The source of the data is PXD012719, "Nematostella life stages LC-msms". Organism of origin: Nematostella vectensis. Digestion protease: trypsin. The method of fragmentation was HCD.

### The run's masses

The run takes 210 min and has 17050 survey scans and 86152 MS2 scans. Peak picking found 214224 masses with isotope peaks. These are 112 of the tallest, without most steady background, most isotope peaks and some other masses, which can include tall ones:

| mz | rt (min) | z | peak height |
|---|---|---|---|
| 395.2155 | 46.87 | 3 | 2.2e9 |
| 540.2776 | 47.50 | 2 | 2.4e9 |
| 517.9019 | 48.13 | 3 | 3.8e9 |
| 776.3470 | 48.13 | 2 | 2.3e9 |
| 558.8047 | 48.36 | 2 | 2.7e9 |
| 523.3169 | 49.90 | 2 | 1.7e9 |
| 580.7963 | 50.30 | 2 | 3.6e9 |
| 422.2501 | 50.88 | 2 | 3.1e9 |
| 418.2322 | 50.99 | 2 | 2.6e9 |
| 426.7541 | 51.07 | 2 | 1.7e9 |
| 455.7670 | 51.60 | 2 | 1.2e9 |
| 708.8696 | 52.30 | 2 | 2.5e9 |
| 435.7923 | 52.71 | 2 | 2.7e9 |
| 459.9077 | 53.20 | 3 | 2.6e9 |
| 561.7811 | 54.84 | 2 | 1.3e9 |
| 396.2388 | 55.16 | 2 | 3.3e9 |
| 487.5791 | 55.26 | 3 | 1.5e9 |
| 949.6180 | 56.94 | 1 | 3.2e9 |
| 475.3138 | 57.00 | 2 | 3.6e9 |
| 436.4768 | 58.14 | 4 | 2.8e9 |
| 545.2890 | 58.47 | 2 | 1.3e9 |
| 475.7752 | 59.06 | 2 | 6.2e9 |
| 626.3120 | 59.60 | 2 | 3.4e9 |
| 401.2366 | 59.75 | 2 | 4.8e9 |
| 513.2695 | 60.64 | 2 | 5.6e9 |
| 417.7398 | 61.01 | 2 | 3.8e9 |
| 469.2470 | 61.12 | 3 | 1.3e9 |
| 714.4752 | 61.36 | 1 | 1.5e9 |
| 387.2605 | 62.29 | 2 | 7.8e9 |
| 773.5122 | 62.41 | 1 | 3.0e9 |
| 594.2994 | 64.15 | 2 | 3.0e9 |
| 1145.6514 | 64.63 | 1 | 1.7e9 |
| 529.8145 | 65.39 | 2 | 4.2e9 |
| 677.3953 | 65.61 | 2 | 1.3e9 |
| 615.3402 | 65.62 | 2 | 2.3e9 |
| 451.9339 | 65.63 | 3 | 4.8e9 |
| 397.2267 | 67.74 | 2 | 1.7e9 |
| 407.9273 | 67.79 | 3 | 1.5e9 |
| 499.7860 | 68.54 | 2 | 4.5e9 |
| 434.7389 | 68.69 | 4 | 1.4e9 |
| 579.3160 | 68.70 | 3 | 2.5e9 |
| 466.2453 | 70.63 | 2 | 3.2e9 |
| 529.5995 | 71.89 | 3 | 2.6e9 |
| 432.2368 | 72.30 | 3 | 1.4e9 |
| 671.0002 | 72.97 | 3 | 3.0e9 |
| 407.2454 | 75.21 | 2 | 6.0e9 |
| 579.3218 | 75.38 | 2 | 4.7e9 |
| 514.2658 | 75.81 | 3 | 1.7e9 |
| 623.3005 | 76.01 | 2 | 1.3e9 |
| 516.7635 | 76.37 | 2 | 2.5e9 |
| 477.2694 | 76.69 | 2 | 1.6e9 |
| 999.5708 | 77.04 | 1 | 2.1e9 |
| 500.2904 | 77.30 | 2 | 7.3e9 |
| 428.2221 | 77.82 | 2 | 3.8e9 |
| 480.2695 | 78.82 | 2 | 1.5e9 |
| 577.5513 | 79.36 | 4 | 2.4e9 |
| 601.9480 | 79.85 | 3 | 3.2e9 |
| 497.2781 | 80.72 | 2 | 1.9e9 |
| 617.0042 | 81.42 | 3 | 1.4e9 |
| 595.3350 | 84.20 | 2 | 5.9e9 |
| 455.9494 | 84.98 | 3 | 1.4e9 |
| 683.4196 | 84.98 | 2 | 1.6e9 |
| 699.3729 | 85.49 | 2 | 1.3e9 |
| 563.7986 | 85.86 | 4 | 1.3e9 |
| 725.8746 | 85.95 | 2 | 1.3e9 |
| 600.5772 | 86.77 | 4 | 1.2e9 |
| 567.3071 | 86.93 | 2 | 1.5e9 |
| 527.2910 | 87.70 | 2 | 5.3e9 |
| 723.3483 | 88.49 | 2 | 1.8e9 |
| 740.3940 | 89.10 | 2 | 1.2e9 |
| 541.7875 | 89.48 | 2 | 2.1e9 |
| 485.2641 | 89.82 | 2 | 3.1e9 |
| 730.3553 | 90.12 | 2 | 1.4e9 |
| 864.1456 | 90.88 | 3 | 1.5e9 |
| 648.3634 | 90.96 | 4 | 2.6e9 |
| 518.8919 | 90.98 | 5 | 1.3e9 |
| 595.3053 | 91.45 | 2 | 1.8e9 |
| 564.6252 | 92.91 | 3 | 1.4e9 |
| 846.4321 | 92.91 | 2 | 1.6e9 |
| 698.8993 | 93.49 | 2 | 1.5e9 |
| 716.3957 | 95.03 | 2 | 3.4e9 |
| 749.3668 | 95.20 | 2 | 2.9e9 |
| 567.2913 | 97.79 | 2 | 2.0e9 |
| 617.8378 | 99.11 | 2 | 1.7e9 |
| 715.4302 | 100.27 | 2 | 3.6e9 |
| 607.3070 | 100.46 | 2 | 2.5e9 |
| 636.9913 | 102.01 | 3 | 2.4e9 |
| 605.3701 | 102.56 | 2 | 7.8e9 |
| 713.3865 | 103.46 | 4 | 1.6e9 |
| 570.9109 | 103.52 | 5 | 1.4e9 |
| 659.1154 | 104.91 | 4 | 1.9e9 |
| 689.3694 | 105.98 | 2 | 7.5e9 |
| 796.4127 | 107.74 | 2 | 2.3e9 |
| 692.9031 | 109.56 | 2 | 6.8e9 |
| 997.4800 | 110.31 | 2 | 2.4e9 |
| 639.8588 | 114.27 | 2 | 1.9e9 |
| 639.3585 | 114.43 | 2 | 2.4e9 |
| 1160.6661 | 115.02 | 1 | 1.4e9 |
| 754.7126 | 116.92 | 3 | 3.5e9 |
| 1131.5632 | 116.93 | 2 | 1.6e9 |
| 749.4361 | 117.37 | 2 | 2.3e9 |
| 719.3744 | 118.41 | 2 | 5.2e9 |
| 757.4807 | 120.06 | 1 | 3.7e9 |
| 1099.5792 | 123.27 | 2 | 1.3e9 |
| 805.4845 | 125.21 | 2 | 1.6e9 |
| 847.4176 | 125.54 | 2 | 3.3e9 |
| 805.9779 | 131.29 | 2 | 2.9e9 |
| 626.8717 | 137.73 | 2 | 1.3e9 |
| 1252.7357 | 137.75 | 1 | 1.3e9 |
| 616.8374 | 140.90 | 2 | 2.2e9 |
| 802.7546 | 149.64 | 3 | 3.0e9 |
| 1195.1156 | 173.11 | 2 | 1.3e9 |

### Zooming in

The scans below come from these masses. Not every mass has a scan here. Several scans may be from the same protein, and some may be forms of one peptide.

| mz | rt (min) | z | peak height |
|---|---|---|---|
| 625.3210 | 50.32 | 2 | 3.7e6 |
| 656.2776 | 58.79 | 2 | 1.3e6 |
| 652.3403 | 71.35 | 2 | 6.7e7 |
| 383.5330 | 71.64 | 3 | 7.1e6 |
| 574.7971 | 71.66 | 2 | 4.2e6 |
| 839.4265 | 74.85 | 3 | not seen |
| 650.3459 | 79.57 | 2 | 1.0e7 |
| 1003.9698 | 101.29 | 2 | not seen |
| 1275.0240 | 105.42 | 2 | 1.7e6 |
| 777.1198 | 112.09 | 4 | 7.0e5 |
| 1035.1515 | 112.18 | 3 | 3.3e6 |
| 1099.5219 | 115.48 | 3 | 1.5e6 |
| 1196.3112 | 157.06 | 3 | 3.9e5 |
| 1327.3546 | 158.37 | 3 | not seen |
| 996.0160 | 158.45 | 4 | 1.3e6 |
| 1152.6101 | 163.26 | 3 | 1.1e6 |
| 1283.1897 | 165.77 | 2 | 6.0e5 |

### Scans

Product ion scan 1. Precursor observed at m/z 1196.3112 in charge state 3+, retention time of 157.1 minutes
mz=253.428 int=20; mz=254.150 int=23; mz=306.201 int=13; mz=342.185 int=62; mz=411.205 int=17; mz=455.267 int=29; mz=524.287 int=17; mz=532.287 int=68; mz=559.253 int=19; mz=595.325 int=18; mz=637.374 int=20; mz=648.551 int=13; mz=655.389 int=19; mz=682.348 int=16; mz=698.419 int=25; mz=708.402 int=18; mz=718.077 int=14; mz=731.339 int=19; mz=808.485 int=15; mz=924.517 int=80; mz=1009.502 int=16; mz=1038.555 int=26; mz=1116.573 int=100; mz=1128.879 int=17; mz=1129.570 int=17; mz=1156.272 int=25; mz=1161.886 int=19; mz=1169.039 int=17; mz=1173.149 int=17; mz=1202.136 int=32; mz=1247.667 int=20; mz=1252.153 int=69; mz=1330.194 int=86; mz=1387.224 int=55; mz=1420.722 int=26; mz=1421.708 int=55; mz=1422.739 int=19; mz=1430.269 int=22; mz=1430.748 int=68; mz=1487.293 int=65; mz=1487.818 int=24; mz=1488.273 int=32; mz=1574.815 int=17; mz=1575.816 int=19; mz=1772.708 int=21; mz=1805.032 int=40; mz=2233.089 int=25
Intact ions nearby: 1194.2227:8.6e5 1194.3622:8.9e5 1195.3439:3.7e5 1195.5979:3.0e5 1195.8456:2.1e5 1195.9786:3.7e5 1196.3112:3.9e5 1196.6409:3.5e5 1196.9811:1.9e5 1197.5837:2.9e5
What each peak is:
698.419: y6
924.517: y8 +PE
1038.555: y9 +N
1574.815: y14
1116.573: y21^2
1252.153: y24^2 +TGL
1330.194: y26^2 +GV
254.150: b3-H2O
595.325: b6-H2O
342.185: internal IPM
455.267: internal IPMI
559.253: internal PFAGAD
1575.816: y14+i
Top candidate: ASIPMILSLGVTGLPFAGADVGGFFKNPEPELLAR with an M+2 precursor
How sure: 0.60

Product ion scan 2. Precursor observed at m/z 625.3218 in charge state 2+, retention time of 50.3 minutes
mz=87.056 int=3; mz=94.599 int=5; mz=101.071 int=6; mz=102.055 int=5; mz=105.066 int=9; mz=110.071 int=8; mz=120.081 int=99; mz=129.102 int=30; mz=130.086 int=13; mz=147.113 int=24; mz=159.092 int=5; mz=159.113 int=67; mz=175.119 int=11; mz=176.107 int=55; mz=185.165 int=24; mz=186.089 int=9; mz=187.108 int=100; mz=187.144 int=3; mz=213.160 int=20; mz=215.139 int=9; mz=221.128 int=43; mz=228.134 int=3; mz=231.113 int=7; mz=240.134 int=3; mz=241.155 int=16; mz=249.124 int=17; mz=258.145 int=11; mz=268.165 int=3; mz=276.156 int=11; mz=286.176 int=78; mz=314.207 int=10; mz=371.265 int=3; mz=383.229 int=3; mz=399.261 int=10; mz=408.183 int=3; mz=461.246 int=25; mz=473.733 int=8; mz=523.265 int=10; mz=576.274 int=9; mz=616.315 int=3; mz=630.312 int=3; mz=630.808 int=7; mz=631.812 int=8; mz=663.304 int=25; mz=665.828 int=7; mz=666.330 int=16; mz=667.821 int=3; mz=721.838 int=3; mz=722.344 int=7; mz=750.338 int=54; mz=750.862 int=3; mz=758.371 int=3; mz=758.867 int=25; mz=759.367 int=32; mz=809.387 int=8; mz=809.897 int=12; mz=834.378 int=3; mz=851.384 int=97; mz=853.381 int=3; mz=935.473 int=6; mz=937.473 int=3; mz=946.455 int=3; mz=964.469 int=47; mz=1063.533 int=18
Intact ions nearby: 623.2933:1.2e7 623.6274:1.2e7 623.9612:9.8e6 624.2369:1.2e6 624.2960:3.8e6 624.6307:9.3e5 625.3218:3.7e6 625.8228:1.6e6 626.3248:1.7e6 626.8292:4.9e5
What each peak is:
175.119: y1 +R
461.246: y4 +TAN
576.274: y5 +D
663.304: y6 +S
750.338: y7 +S
851.384: y8 +T
964.469: y9 +L
1063.533: y10 +V
187.108: b2 +SV
286.176: b3 +V
399.261: b4 +L
946.455: y9-H2O
473.733: y9-H2O^2
523.265: y10-H2O^2
268.165: b3-H2O
159.113: a2
371.265: a4
616.315: precursor-H2O^2
185.165: internal VL-CO
186.089: internal AN
187.144: internal LT-CO
213.160: internal VL
215.139: internal LT
314.207: internal VLT
87.056: imm. N
Top candidate: SVVLTSSDTANR
How sure: 0.99

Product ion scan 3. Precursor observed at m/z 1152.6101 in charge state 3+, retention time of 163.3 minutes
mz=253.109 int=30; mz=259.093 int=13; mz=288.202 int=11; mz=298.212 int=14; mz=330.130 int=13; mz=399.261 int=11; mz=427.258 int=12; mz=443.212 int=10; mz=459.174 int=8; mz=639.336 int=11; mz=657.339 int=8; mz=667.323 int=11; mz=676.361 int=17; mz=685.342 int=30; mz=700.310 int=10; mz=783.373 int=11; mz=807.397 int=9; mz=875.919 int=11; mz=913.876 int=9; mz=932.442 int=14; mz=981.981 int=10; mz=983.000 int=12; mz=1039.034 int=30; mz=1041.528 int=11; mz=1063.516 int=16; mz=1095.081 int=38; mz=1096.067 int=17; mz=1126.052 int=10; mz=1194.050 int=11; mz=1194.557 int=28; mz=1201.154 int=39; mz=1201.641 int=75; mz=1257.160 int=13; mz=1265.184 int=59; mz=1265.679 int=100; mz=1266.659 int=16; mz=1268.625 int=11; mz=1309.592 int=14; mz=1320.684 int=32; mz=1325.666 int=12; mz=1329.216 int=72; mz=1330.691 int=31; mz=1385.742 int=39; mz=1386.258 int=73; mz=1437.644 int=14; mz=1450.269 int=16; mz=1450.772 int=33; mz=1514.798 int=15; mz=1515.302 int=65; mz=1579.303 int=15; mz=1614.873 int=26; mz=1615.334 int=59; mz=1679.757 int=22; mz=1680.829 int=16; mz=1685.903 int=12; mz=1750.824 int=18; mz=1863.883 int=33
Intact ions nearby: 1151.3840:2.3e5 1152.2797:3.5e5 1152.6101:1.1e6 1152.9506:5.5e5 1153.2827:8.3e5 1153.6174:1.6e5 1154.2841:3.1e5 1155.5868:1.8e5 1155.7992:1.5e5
What each peak is:
288.202: y2 +IR
676.361: y6
807.397: y7 +M
1063.516: y10 +ANA
1194.557: y11 +M
1309.592: y12 +D
1437.644: y13 +Q
783.373: y14^2 +K
1679.757: y15 +N
1750.824: y16 +A
875.919: y16^2
1863.883: y17 +I
932.442: y17^2
981.981: y18^2 +V
1095.081: y20^2 +LL
1201.154: y22^2 +VI
1265.184: y23^2 +Q
1329.216: y24^2 +Q
1385.742: y25^2 +L
1450.269: y26^2 +E
1514.798: y27^2 +E
1579.303: y28^2 +E
298.212: b3 +LLA
427.258: b4 +E
685.342: b6 +EE
1320.684: y24-NH3^2
667.323: b6-H2O
399.261: a4
259.093: internal EE
330.130: internal AEE
443.212: internal LAEE
459.174: internal AEEE
1265.679: y23^2+i
1450.772: y26^2+i
1515.302: y27^2+i
Top candidate: LLAEEELQQVILLVIANKQDMANAMTASEIR with an M+1 precursor
How sure: 0.85

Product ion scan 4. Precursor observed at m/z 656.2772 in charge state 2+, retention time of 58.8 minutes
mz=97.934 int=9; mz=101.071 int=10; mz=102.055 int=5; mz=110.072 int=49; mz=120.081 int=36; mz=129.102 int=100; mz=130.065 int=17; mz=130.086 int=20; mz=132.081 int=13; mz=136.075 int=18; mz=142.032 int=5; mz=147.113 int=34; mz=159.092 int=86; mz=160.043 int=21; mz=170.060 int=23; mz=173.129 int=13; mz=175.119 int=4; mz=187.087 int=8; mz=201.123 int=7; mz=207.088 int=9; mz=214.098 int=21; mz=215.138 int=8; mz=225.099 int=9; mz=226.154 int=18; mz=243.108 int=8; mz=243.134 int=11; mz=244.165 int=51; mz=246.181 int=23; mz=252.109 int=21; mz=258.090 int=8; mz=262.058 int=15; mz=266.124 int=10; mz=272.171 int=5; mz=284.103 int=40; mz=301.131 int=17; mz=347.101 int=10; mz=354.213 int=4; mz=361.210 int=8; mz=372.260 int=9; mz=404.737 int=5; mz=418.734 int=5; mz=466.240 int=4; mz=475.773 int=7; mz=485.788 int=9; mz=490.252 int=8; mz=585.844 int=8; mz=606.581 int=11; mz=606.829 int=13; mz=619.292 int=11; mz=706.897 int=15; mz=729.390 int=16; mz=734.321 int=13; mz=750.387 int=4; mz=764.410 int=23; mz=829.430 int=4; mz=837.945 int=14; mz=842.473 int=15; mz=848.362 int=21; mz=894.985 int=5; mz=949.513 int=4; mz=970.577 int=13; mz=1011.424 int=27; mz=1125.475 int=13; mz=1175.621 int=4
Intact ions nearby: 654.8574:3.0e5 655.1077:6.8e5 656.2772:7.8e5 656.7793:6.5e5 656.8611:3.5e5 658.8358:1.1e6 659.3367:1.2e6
What each peak is:
147.113: y1 +K
246.181: y2 +V
361.210: y3 +D
490.252: y4 +E
619.292: y5 +E
734.321: y6 +D
848.362: y7 +N
1011.424: y8 +Y
1125.475: y9 +N
301.131: b2 +WN
129.102: y1-H2O
130.086: y1-NH3
284.103: b2-NH3
102.055: imm. E
136.075: imm. Y
159.092: imm. W
Top candidate: WNYNDEEDVK
How sure: 0.99

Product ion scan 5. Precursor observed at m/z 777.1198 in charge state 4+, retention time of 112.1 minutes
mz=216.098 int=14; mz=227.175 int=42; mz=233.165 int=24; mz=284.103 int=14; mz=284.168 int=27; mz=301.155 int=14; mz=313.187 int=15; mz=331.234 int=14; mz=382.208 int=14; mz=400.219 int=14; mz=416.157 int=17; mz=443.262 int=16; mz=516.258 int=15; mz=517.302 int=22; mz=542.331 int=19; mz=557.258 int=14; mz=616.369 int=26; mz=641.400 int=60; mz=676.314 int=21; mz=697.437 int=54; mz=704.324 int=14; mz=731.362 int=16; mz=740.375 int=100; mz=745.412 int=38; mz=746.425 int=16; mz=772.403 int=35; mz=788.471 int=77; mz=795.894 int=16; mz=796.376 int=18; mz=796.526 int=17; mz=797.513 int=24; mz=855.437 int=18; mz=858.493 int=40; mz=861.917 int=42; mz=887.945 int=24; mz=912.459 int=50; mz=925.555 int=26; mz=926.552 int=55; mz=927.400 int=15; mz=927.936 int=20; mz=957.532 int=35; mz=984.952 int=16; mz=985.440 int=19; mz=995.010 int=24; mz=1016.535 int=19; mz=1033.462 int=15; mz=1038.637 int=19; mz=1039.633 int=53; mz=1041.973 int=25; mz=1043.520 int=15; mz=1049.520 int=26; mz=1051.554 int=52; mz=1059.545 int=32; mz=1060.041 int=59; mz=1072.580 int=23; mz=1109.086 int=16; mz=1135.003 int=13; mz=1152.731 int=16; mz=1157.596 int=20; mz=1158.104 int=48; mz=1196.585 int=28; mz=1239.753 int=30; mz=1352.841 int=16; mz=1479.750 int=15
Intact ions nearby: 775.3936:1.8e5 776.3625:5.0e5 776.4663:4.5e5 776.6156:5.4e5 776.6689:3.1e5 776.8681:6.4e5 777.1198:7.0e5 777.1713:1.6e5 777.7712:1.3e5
What each peak is:
284.168: y2 +HK
516.258: y4 +TM
855.437: y7 +PEI
912.459: y8 +G
1049.520: y9 +H
1196.585: y10 +F
1479.750: y13 +PSV
740.375: y13^2
861.917: y15^2 +NE
984.952: y17^2 +DM
1041.973: y18^2 +N
1135.003: y19^2 +W
731.362: y13-H2O^2
795.894: y14-H2O^2
796.376: y14-NH3^2
1033.462: y18-NH3^2
557.258: b6-NH3
704.324: b7-NH3
416.157: internal WND
Top candidate: GSTTNLFIWNDMNEPSVFHGPEITMHK with an M+3 precursor
How sure: 0.85

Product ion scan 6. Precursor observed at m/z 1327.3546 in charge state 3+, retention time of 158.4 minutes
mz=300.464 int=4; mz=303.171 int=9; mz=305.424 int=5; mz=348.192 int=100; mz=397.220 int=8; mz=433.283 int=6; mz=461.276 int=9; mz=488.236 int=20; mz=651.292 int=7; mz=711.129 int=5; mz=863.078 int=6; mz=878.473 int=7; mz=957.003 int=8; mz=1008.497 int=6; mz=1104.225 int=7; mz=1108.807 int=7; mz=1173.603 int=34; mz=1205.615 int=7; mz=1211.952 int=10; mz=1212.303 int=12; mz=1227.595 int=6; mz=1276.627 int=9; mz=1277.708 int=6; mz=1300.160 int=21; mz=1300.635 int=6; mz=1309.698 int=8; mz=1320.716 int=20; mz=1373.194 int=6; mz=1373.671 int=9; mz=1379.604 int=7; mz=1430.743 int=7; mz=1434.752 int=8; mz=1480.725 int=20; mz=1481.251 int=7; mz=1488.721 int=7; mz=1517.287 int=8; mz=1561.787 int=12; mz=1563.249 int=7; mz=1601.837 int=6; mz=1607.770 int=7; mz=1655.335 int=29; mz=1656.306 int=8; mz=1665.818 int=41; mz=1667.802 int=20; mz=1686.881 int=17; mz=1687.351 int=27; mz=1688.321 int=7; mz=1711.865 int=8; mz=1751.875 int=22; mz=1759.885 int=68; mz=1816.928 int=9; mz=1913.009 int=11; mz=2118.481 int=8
What each peak is:
488.236: y4
651.292: y5 +Y
1913.009: y16
957.003: y16^2
1373.194: y23^2
1561.787: y26^2 +YTL
1759.885: y29^2 +PLW
348.192: b3 +YAL
461.276: b4 +L
433.283: a4
397.220: internal PLW
Top candidate: YALLPLWYTLFFHASQDGTPIIRPLWVEYPEDK with an M+1 precursor
How sure: 0.50
Close rivals: YALLPLWYTLFFHASQ[Deamidated]DGTPIIRPLWVEYPEDK 0.05

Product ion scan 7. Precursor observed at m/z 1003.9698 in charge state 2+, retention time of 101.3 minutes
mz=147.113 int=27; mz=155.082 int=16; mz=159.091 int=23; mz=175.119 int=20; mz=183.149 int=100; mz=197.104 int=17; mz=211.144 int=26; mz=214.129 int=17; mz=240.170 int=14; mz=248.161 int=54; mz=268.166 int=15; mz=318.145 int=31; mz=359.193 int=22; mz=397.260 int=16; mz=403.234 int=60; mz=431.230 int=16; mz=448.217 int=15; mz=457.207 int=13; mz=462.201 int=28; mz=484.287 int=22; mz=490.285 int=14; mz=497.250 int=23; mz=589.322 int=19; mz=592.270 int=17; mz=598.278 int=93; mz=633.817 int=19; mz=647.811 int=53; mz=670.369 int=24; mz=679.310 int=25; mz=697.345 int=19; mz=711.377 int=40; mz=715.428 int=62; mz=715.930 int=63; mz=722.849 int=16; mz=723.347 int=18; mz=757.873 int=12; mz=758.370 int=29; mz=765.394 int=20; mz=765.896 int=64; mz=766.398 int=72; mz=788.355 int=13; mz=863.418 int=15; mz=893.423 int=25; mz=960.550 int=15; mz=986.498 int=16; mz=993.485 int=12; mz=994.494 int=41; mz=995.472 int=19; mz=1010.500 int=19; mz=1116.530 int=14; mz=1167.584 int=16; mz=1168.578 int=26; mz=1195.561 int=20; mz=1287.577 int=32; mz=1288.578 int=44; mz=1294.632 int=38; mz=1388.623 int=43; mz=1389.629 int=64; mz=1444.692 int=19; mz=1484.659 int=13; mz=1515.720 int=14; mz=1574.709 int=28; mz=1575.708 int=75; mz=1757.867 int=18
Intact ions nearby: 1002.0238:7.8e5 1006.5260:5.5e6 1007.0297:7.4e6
What each peak is:
147.113: y1 +K
397.260: y3 +HL
484.287: y4 +S
670.369: y5 +W
1287.577: y11
1388.623: y12 +T
1574.709: y13 +W
318.145: b3 +YGP
431.230: b4 +I
403.234: a4
159.091: imm. W
1288.578: y11+i
1389.629: y12+i
1575.708: y13+i
Top candidate: YGPIWTGDNMAEWSHLK with an M+2 precursor
How sure: 0.65
Close rivals: YGPIWTGDN[Deamidated]MAEWSHLK with an M+1 precursor 0.25

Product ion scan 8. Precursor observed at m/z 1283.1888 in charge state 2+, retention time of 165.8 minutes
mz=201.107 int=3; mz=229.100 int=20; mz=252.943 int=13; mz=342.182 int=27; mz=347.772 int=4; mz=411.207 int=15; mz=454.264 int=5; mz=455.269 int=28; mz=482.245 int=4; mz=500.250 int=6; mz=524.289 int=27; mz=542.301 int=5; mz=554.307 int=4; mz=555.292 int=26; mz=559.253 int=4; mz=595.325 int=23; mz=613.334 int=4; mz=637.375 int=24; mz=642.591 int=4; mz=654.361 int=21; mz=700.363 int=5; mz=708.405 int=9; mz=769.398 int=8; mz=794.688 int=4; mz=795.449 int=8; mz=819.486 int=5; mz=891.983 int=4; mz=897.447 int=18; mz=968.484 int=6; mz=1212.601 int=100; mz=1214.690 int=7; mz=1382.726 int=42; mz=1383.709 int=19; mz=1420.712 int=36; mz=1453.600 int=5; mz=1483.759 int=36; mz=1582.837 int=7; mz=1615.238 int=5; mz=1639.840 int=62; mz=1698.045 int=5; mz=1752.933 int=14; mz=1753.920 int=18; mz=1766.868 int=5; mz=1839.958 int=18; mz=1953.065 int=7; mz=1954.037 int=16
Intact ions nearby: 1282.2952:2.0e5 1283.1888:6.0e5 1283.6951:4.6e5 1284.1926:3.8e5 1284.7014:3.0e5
What each peak is:
555.292: y5
654.361: y6 +V
769.398: y7 +D
897.447: y9 +GA
968.484: y10 +A
1212.601: y12 +PF
1382.726: y14 +GL
1483.759: y15 +T
1582.837: y16 +V
1639.840: y17 +G
1752.933: y18 +L
1839.958: y19 +S
1953.065: y20 +L
500.250: b5
613.334: b6 +I
482.245: b5-H2O
595.325: b6-H2O
708.405: b7-H2O
795.449: b8-H2O
201.107: internal PM-CO
229.100: internal PM
342.182: internal IPM
455.269: internal IPMI
542.301: internal PMILS
559.253: internal PFAGAD
Top candidate: ASIPMILSLGVTGLPFAGADVGGFFK
How sure: 0.99

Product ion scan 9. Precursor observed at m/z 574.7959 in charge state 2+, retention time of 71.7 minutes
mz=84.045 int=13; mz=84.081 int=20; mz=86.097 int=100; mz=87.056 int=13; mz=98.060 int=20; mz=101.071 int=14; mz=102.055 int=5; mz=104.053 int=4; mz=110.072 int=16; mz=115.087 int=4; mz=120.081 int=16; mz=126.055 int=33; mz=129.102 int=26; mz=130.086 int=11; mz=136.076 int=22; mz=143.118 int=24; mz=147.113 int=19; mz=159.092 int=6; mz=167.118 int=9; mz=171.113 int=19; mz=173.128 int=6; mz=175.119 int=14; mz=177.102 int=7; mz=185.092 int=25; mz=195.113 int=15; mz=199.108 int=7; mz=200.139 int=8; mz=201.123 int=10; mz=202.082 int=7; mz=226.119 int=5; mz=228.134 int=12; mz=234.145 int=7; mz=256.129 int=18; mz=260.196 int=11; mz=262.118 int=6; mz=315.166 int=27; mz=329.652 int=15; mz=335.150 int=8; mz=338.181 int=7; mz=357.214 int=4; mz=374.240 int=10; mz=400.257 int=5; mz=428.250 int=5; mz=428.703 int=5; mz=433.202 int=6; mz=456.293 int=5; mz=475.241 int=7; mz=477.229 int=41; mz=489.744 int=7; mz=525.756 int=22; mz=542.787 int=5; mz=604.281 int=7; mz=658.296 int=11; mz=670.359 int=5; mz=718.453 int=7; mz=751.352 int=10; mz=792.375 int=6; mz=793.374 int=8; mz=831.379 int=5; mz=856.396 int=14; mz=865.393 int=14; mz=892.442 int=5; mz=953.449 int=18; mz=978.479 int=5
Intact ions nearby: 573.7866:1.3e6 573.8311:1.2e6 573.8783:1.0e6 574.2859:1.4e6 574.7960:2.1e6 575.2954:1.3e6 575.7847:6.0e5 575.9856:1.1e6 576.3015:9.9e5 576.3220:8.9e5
What each peak is:
175.119: y1 +R
338.181: y2 +Y
475.241: y3 +H
604.281: y4 +E
751.352: y5 +F
865.393: y6 +N
433.202: y6^2
978.479: y7 +L
489.744: y7^2
171.113: b2 +GL
143.118: a2
84.045: imm. E-H2O
86.097: imm. L/I
87.056: imm. N
102.055: imm. E
110.072: imm. H
120.081: imm. F
136.076: imm. Y
Top candidate: GLLNFEHYR
How sure: 0.99

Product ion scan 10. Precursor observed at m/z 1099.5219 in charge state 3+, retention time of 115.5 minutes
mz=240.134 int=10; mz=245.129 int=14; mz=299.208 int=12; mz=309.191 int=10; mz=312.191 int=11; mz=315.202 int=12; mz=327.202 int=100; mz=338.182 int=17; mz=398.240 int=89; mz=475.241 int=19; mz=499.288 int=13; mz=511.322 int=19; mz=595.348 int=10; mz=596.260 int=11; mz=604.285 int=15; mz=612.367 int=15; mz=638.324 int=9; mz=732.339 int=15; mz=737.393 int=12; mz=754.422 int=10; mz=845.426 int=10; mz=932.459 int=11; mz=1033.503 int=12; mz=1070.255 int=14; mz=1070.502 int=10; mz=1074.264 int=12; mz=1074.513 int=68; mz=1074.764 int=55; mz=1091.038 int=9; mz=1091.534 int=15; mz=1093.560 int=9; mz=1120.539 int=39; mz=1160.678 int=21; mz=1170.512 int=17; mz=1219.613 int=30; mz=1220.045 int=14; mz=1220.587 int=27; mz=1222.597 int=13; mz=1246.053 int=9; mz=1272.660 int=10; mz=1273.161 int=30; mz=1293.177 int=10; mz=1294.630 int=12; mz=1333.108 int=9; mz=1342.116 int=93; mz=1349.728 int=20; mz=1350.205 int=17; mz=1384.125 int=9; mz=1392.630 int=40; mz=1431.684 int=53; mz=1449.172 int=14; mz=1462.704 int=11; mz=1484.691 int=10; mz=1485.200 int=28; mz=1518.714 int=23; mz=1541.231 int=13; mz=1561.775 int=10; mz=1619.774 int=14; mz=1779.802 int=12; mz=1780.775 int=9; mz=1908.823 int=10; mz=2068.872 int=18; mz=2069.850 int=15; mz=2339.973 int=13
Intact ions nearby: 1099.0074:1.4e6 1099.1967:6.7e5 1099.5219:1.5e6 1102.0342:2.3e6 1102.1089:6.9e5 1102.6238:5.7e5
What each peak is:
338.182: y2 +YR
475.241: y3 +H
604.285: y4 +E
732.339: y5 +Q
845.426: y6 +L
932.459: y7 +S
1033.503: y8 +T
1120.539: y9 +S
1219.613: y10 +V
1431.684: y12 +PD
1518.714: y13 +S
1619.774: y14 +T
1779.802: y15 +C[Carbamidomethyl]
1908.823: y16 +E
2068.872: y17 +C[Carbamidomethyl]
1170.512: y20^2 +GTL
1220.045: y21^2 +V
1342.116: y23^2 +PF
1392.630: y24^2 +T
1449.172: y25^2 +I
1484.691: y26^2 +A
1541.231: y27^2 +L
327.202: b3 +NVL
398.240: b4 +A
511.322: b5 +I
612.367: b6 +T
1333.108: y23-H2O^2
1384.125: y24-NH3^2
309.191: b3-H2O
595.348: b6-NH3
299.208: a3
245.129: internal PF
312.191: internal ITP
1485.200: y26^2+i
Top candidate: NVLAITPFVGTLC[Carbamidomethyl]EC[Carbamidomethyl]TSPDVSTSLQEHYR with an M+2 precursor
How sure: 0.90

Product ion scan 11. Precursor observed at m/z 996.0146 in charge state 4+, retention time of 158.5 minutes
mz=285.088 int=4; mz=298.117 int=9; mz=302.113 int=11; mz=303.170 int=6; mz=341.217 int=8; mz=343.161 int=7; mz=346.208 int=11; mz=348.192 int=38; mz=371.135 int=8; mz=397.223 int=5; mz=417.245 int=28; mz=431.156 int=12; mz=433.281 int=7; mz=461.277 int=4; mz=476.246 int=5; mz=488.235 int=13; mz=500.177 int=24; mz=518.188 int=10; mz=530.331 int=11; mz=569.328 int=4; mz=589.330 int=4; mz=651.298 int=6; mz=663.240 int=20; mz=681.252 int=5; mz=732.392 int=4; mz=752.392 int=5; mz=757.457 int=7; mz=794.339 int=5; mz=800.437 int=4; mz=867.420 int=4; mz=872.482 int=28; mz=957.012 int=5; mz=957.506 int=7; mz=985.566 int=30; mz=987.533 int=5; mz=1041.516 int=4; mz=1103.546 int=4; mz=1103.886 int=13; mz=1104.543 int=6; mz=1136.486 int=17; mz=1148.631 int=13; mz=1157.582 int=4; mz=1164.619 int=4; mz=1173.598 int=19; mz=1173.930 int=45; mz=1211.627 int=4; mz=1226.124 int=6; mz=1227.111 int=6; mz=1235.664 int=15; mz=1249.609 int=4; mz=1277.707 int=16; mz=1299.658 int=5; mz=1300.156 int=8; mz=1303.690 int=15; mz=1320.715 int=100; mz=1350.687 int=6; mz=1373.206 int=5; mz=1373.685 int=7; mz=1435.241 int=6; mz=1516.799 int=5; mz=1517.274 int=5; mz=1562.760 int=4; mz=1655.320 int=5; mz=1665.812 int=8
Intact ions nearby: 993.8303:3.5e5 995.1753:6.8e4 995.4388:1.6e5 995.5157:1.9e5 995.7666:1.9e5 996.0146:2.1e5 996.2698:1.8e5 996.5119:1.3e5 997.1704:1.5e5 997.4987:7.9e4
What each peak is:
488.235: y4
651.298: y5 +Y
957.012: y16^2
1157.582: y20^2
1226.124: y21^2 +H
1299.658: y22^2 +F
1373.206: y23^2 +F
1041.516: y26^3 +YTL
1103.546: y27^3 +W
1173.598: y29^3 +PL
348.192: b3 +YAL
461.277: b4 +L
1164.619: b29^3
1104.543: b19-NH3^2
433.281: a4
957.506: y16^2+i
1103.886: y27^3+i
1173.930: y29^3+i
1300.156: y22^2+i
Top candidate: YALLPLWYTLFFHASQDGTPIIRPLWVEYPEDK with an M+2 precursor
How sure: 0.85
Close rivals: YALLPLWYTLFFHASQ[Deamidated]DGTPIIRPLWVEYPEDK with an M+1 precursor 0.05

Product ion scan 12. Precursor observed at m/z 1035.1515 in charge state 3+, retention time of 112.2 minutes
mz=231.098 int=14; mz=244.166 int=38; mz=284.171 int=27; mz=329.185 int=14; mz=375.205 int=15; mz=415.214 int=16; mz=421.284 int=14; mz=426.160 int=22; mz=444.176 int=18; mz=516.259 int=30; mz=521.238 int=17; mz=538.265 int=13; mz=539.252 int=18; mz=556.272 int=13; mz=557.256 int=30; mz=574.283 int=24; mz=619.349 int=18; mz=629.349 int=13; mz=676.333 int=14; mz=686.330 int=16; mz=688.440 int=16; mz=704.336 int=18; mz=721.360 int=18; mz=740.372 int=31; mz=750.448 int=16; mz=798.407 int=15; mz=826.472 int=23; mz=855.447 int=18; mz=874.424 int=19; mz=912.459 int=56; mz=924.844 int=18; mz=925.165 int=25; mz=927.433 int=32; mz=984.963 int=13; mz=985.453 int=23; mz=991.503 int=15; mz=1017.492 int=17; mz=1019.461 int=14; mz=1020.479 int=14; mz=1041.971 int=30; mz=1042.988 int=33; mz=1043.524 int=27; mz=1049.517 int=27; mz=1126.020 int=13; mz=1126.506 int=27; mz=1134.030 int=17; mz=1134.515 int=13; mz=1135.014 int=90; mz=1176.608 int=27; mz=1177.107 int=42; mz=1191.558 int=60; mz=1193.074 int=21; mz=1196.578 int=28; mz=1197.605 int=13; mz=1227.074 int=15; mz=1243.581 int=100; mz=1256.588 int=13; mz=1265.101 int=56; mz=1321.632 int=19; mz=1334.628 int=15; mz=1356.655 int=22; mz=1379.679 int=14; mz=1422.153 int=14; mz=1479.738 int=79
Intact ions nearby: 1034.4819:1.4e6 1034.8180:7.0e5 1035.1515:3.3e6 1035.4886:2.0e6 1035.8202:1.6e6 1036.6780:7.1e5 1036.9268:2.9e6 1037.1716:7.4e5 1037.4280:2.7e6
What each peak is:
284.171: y2 +HK
415.214: y3 +M
516.259: y4 +T
629.349: y5 +I
855.447: y7 +PE
912.459: y8 +G
1049.517: y9 +H
1196.578: y10 +F
1479.738: y13 +PSV
740.372: y13^2
927.433: y16^2 +MNE
984.963: y17^2 +D
1041.971: y18^2 +N
1135.014: y19^2 +W
1191.558: y20^2 +I
1265.101: y21^2 +F
1321.632: y22^2 +L
574.283: b6
721.360: b7 +F
1126.020: y19-H2O^2
1126.506: y19-NH3^2
1256.588: y21-NH3^2
444.176: b5-NH3
556.272: b6-H2O
557.256: b6-NH3
704.336: b7-NH3
329.185: internal TNL
375.205: internal NLF
Top candidate: GSTTNLFIWNDMNEPSVFHGPEITMHK with an M+1 precursor
How sure: 0.99

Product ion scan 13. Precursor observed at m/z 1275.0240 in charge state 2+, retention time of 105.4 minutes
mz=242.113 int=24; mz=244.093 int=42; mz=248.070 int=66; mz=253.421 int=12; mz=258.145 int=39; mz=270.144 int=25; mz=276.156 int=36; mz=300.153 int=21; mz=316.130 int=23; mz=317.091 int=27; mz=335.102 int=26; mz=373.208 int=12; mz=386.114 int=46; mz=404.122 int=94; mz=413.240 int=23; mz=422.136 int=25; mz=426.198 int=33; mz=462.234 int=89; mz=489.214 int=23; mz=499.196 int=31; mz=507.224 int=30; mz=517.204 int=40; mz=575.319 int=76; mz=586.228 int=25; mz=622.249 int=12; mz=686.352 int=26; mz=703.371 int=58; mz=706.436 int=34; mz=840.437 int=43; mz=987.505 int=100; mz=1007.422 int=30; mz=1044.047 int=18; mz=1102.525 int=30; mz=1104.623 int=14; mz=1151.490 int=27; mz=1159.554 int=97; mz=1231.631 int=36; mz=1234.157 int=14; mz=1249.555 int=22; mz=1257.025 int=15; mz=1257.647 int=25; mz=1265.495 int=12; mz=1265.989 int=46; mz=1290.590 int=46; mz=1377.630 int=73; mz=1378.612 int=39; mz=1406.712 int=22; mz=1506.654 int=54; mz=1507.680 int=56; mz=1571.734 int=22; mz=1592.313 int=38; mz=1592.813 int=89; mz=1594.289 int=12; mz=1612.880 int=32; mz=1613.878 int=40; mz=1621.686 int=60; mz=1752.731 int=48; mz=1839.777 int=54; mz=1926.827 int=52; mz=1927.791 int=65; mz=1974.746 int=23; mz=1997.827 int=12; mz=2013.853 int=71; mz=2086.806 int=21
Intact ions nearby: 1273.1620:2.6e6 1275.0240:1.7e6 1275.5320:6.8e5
What each peak is:
276.156: y2 +EK
462.234: y3 +W
575.319: y4 +L
703.371: y5 +Q
840.437: y6 +H
987.505: y7 +F
1102.525: y8 +D
1159.554: y9 +G
1290.590: y10 +M
1377.630: y11 +S
1506.654: y12 +E
1621.686: y13 +D
1752.731: y14 +M
1839.777: y15 +S
1926.827: y16 +S
2013.853: y17 +S
1007.422: y17^2
248.070: b2 +SC[Carbamidomethyl]
335.102: b3 +S
422.136: b4 +S
622.249: b6 +LS
2086.806: b19
258.145: y2-H2O
686.352: y5-NH3
317.091: b3-H2O
404.122: b4-H2O
517.204: b5-H2O
1265.989: precursor-NH3^2
316.130: internal WE
Top candidate: SC[Carbamidomethyl]SSLSSSMDESMGDFHQLWEK with an M+1 precursor
How sure: 0.99

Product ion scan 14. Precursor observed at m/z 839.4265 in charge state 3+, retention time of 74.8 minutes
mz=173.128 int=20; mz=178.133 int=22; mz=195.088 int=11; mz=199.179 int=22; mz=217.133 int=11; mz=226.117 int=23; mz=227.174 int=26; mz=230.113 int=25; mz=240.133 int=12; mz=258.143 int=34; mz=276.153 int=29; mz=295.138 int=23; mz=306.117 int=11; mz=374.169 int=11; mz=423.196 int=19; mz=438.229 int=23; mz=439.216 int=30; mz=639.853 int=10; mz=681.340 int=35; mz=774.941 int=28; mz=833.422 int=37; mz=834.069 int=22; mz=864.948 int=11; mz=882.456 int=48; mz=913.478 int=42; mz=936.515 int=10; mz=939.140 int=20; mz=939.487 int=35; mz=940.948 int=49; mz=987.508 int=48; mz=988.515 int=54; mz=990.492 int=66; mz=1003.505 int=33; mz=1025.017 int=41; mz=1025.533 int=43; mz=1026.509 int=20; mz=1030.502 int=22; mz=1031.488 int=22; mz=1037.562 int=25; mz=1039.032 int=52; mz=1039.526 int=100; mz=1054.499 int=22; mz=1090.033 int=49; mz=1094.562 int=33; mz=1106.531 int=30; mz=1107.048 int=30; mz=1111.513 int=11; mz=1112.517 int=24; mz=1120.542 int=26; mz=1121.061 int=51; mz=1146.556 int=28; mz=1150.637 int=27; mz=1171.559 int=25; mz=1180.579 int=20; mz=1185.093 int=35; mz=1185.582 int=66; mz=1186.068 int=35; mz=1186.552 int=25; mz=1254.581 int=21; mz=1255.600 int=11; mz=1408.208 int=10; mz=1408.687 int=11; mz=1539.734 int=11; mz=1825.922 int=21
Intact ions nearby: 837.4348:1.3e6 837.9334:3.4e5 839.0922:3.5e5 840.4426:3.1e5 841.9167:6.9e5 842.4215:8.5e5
What each peak is:
276.153: y2 +EK
439.216: y3 +Y
639.853: b12^2
882.456: b16^2
939.487: b17^2 +N
1003.505: b19^2 +AG
1039.032: b20^2 +A
1120.542: b21^2 +Y
1185.093: b22^2 +E
258.143: y2-H2O
1171.559: y22-NH3^2
1030.502: b20-NH3^2
833.422: precursor-NH3^3
1039.526: b20^2+i
Top candidate: RHQAAGLLGAFRPLC[Carbamidomethyl]DNAGAYEK with an M+1 precursor
How sure: 0.85

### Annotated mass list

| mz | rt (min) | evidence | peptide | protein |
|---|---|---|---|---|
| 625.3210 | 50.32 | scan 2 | SVVLTSSDTANR | Glucosidase II subunit alpha (A7RJ81) |
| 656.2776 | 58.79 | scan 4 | WNYNDEEDVK | Glucosidase II subunit alpha (A7RJ81) |
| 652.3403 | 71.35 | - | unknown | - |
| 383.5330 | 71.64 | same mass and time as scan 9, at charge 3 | GLLNFEHYR | Glucosidase II subunit alpha (A7RJ81) |
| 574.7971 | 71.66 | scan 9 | GLLNFEHYR | Glucosidase II subunit alpha (A7RJ81) |
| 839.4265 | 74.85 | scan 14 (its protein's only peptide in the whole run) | RHQAAGLLGAFRPLC[Carbamidomethyl]DNAGAYEK with an M+1 precursor | Thyroglobulin type-1 domain-containing protein (A7TCB6) (rests on one peptide) |
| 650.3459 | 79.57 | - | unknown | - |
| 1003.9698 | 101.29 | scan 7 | YGPIWTGDNMAEWSHLK with an M+2 precursor (uncertain) | Glucosidase II subunit alpha (A7RJ81) |
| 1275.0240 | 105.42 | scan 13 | SC[Carbamidomethyl]SSLSSSMDESMGDFHQLWEK with an M+1 precursor | G-protein coupled receptors family 1 profile domain-containing protein (A7SDA7) |
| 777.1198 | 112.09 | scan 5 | GSTTNLFIWNDMNEPSVFHGPEITMHK with an M+3 precursor | Glucosidase II subunit alpha (A7RJ81) |
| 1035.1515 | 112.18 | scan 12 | GSTTNLFIWNDMNEPSVFHGPEITMHK with an M+1 precursor | Glucosidase II subunit alpha (A7RJ81) |
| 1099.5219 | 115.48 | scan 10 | NVLAITPFVGTLC[Carbamidomethyl]EC[Carbamidomethyl]TSPDVSTSLQEHYR with an M+2 precursor | G-protein coupled receptors family 1 profile domain-containing protein (A7SDA7) |
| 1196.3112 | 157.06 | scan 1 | ASIPMILSLGVTGLPFAGADVGGFFKNPEPELLAR with an M+2 precursor (uncertain) | Glucosidase II subunit alpha (A7RJ81), if the peptide is right |
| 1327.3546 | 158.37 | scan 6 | YALLPLWYTLFFHASQDGTPIIRPLWVEYPEDK with an M+1 precursor (uncertain) | Glucosidase II subunit alpha (A7RJ81), if the peptide is right |
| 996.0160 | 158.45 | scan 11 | YALLPLWYTLFFHASQDGTPIIRPLWVEYPEDK with an M+2 precursor | Glucosidase II subunit alpha (A7RJ81) |
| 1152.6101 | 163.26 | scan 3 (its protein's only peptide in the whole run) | LLAEEELQQVILLVIANKQDMANAMTASEIR with an M+1 precursor | Uncharacterized protein (A7RJK4) (rests on one peptide) |
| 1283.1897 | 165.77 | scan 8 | ASIPMILSLGVTGLPFAGADVGGFFK | Glucosidase II subunit alpha (A7RJ81) |

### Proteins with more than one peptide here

- Scans 2, 4, 5, 7, 8, 9, 11 and 12: 7 peptides of Glucosidase II subunit alpha (NEMVEDRAFT_v1g238696, A7RJ81). These scans cover residues 167-175, 342-351, 473-499, 552-594, 646-678 and 874-885 of its 917 residues. Scans 1 and 6 may belong here too.
- Scans 10 and 13: 2 peptides of G-protein coupled receptors family 1 profile domain-containing protein (NEMVEDRAFT_v1g244471, A7SDA7). These scans cover residues 753-774 and 794-822 of its 975 residues.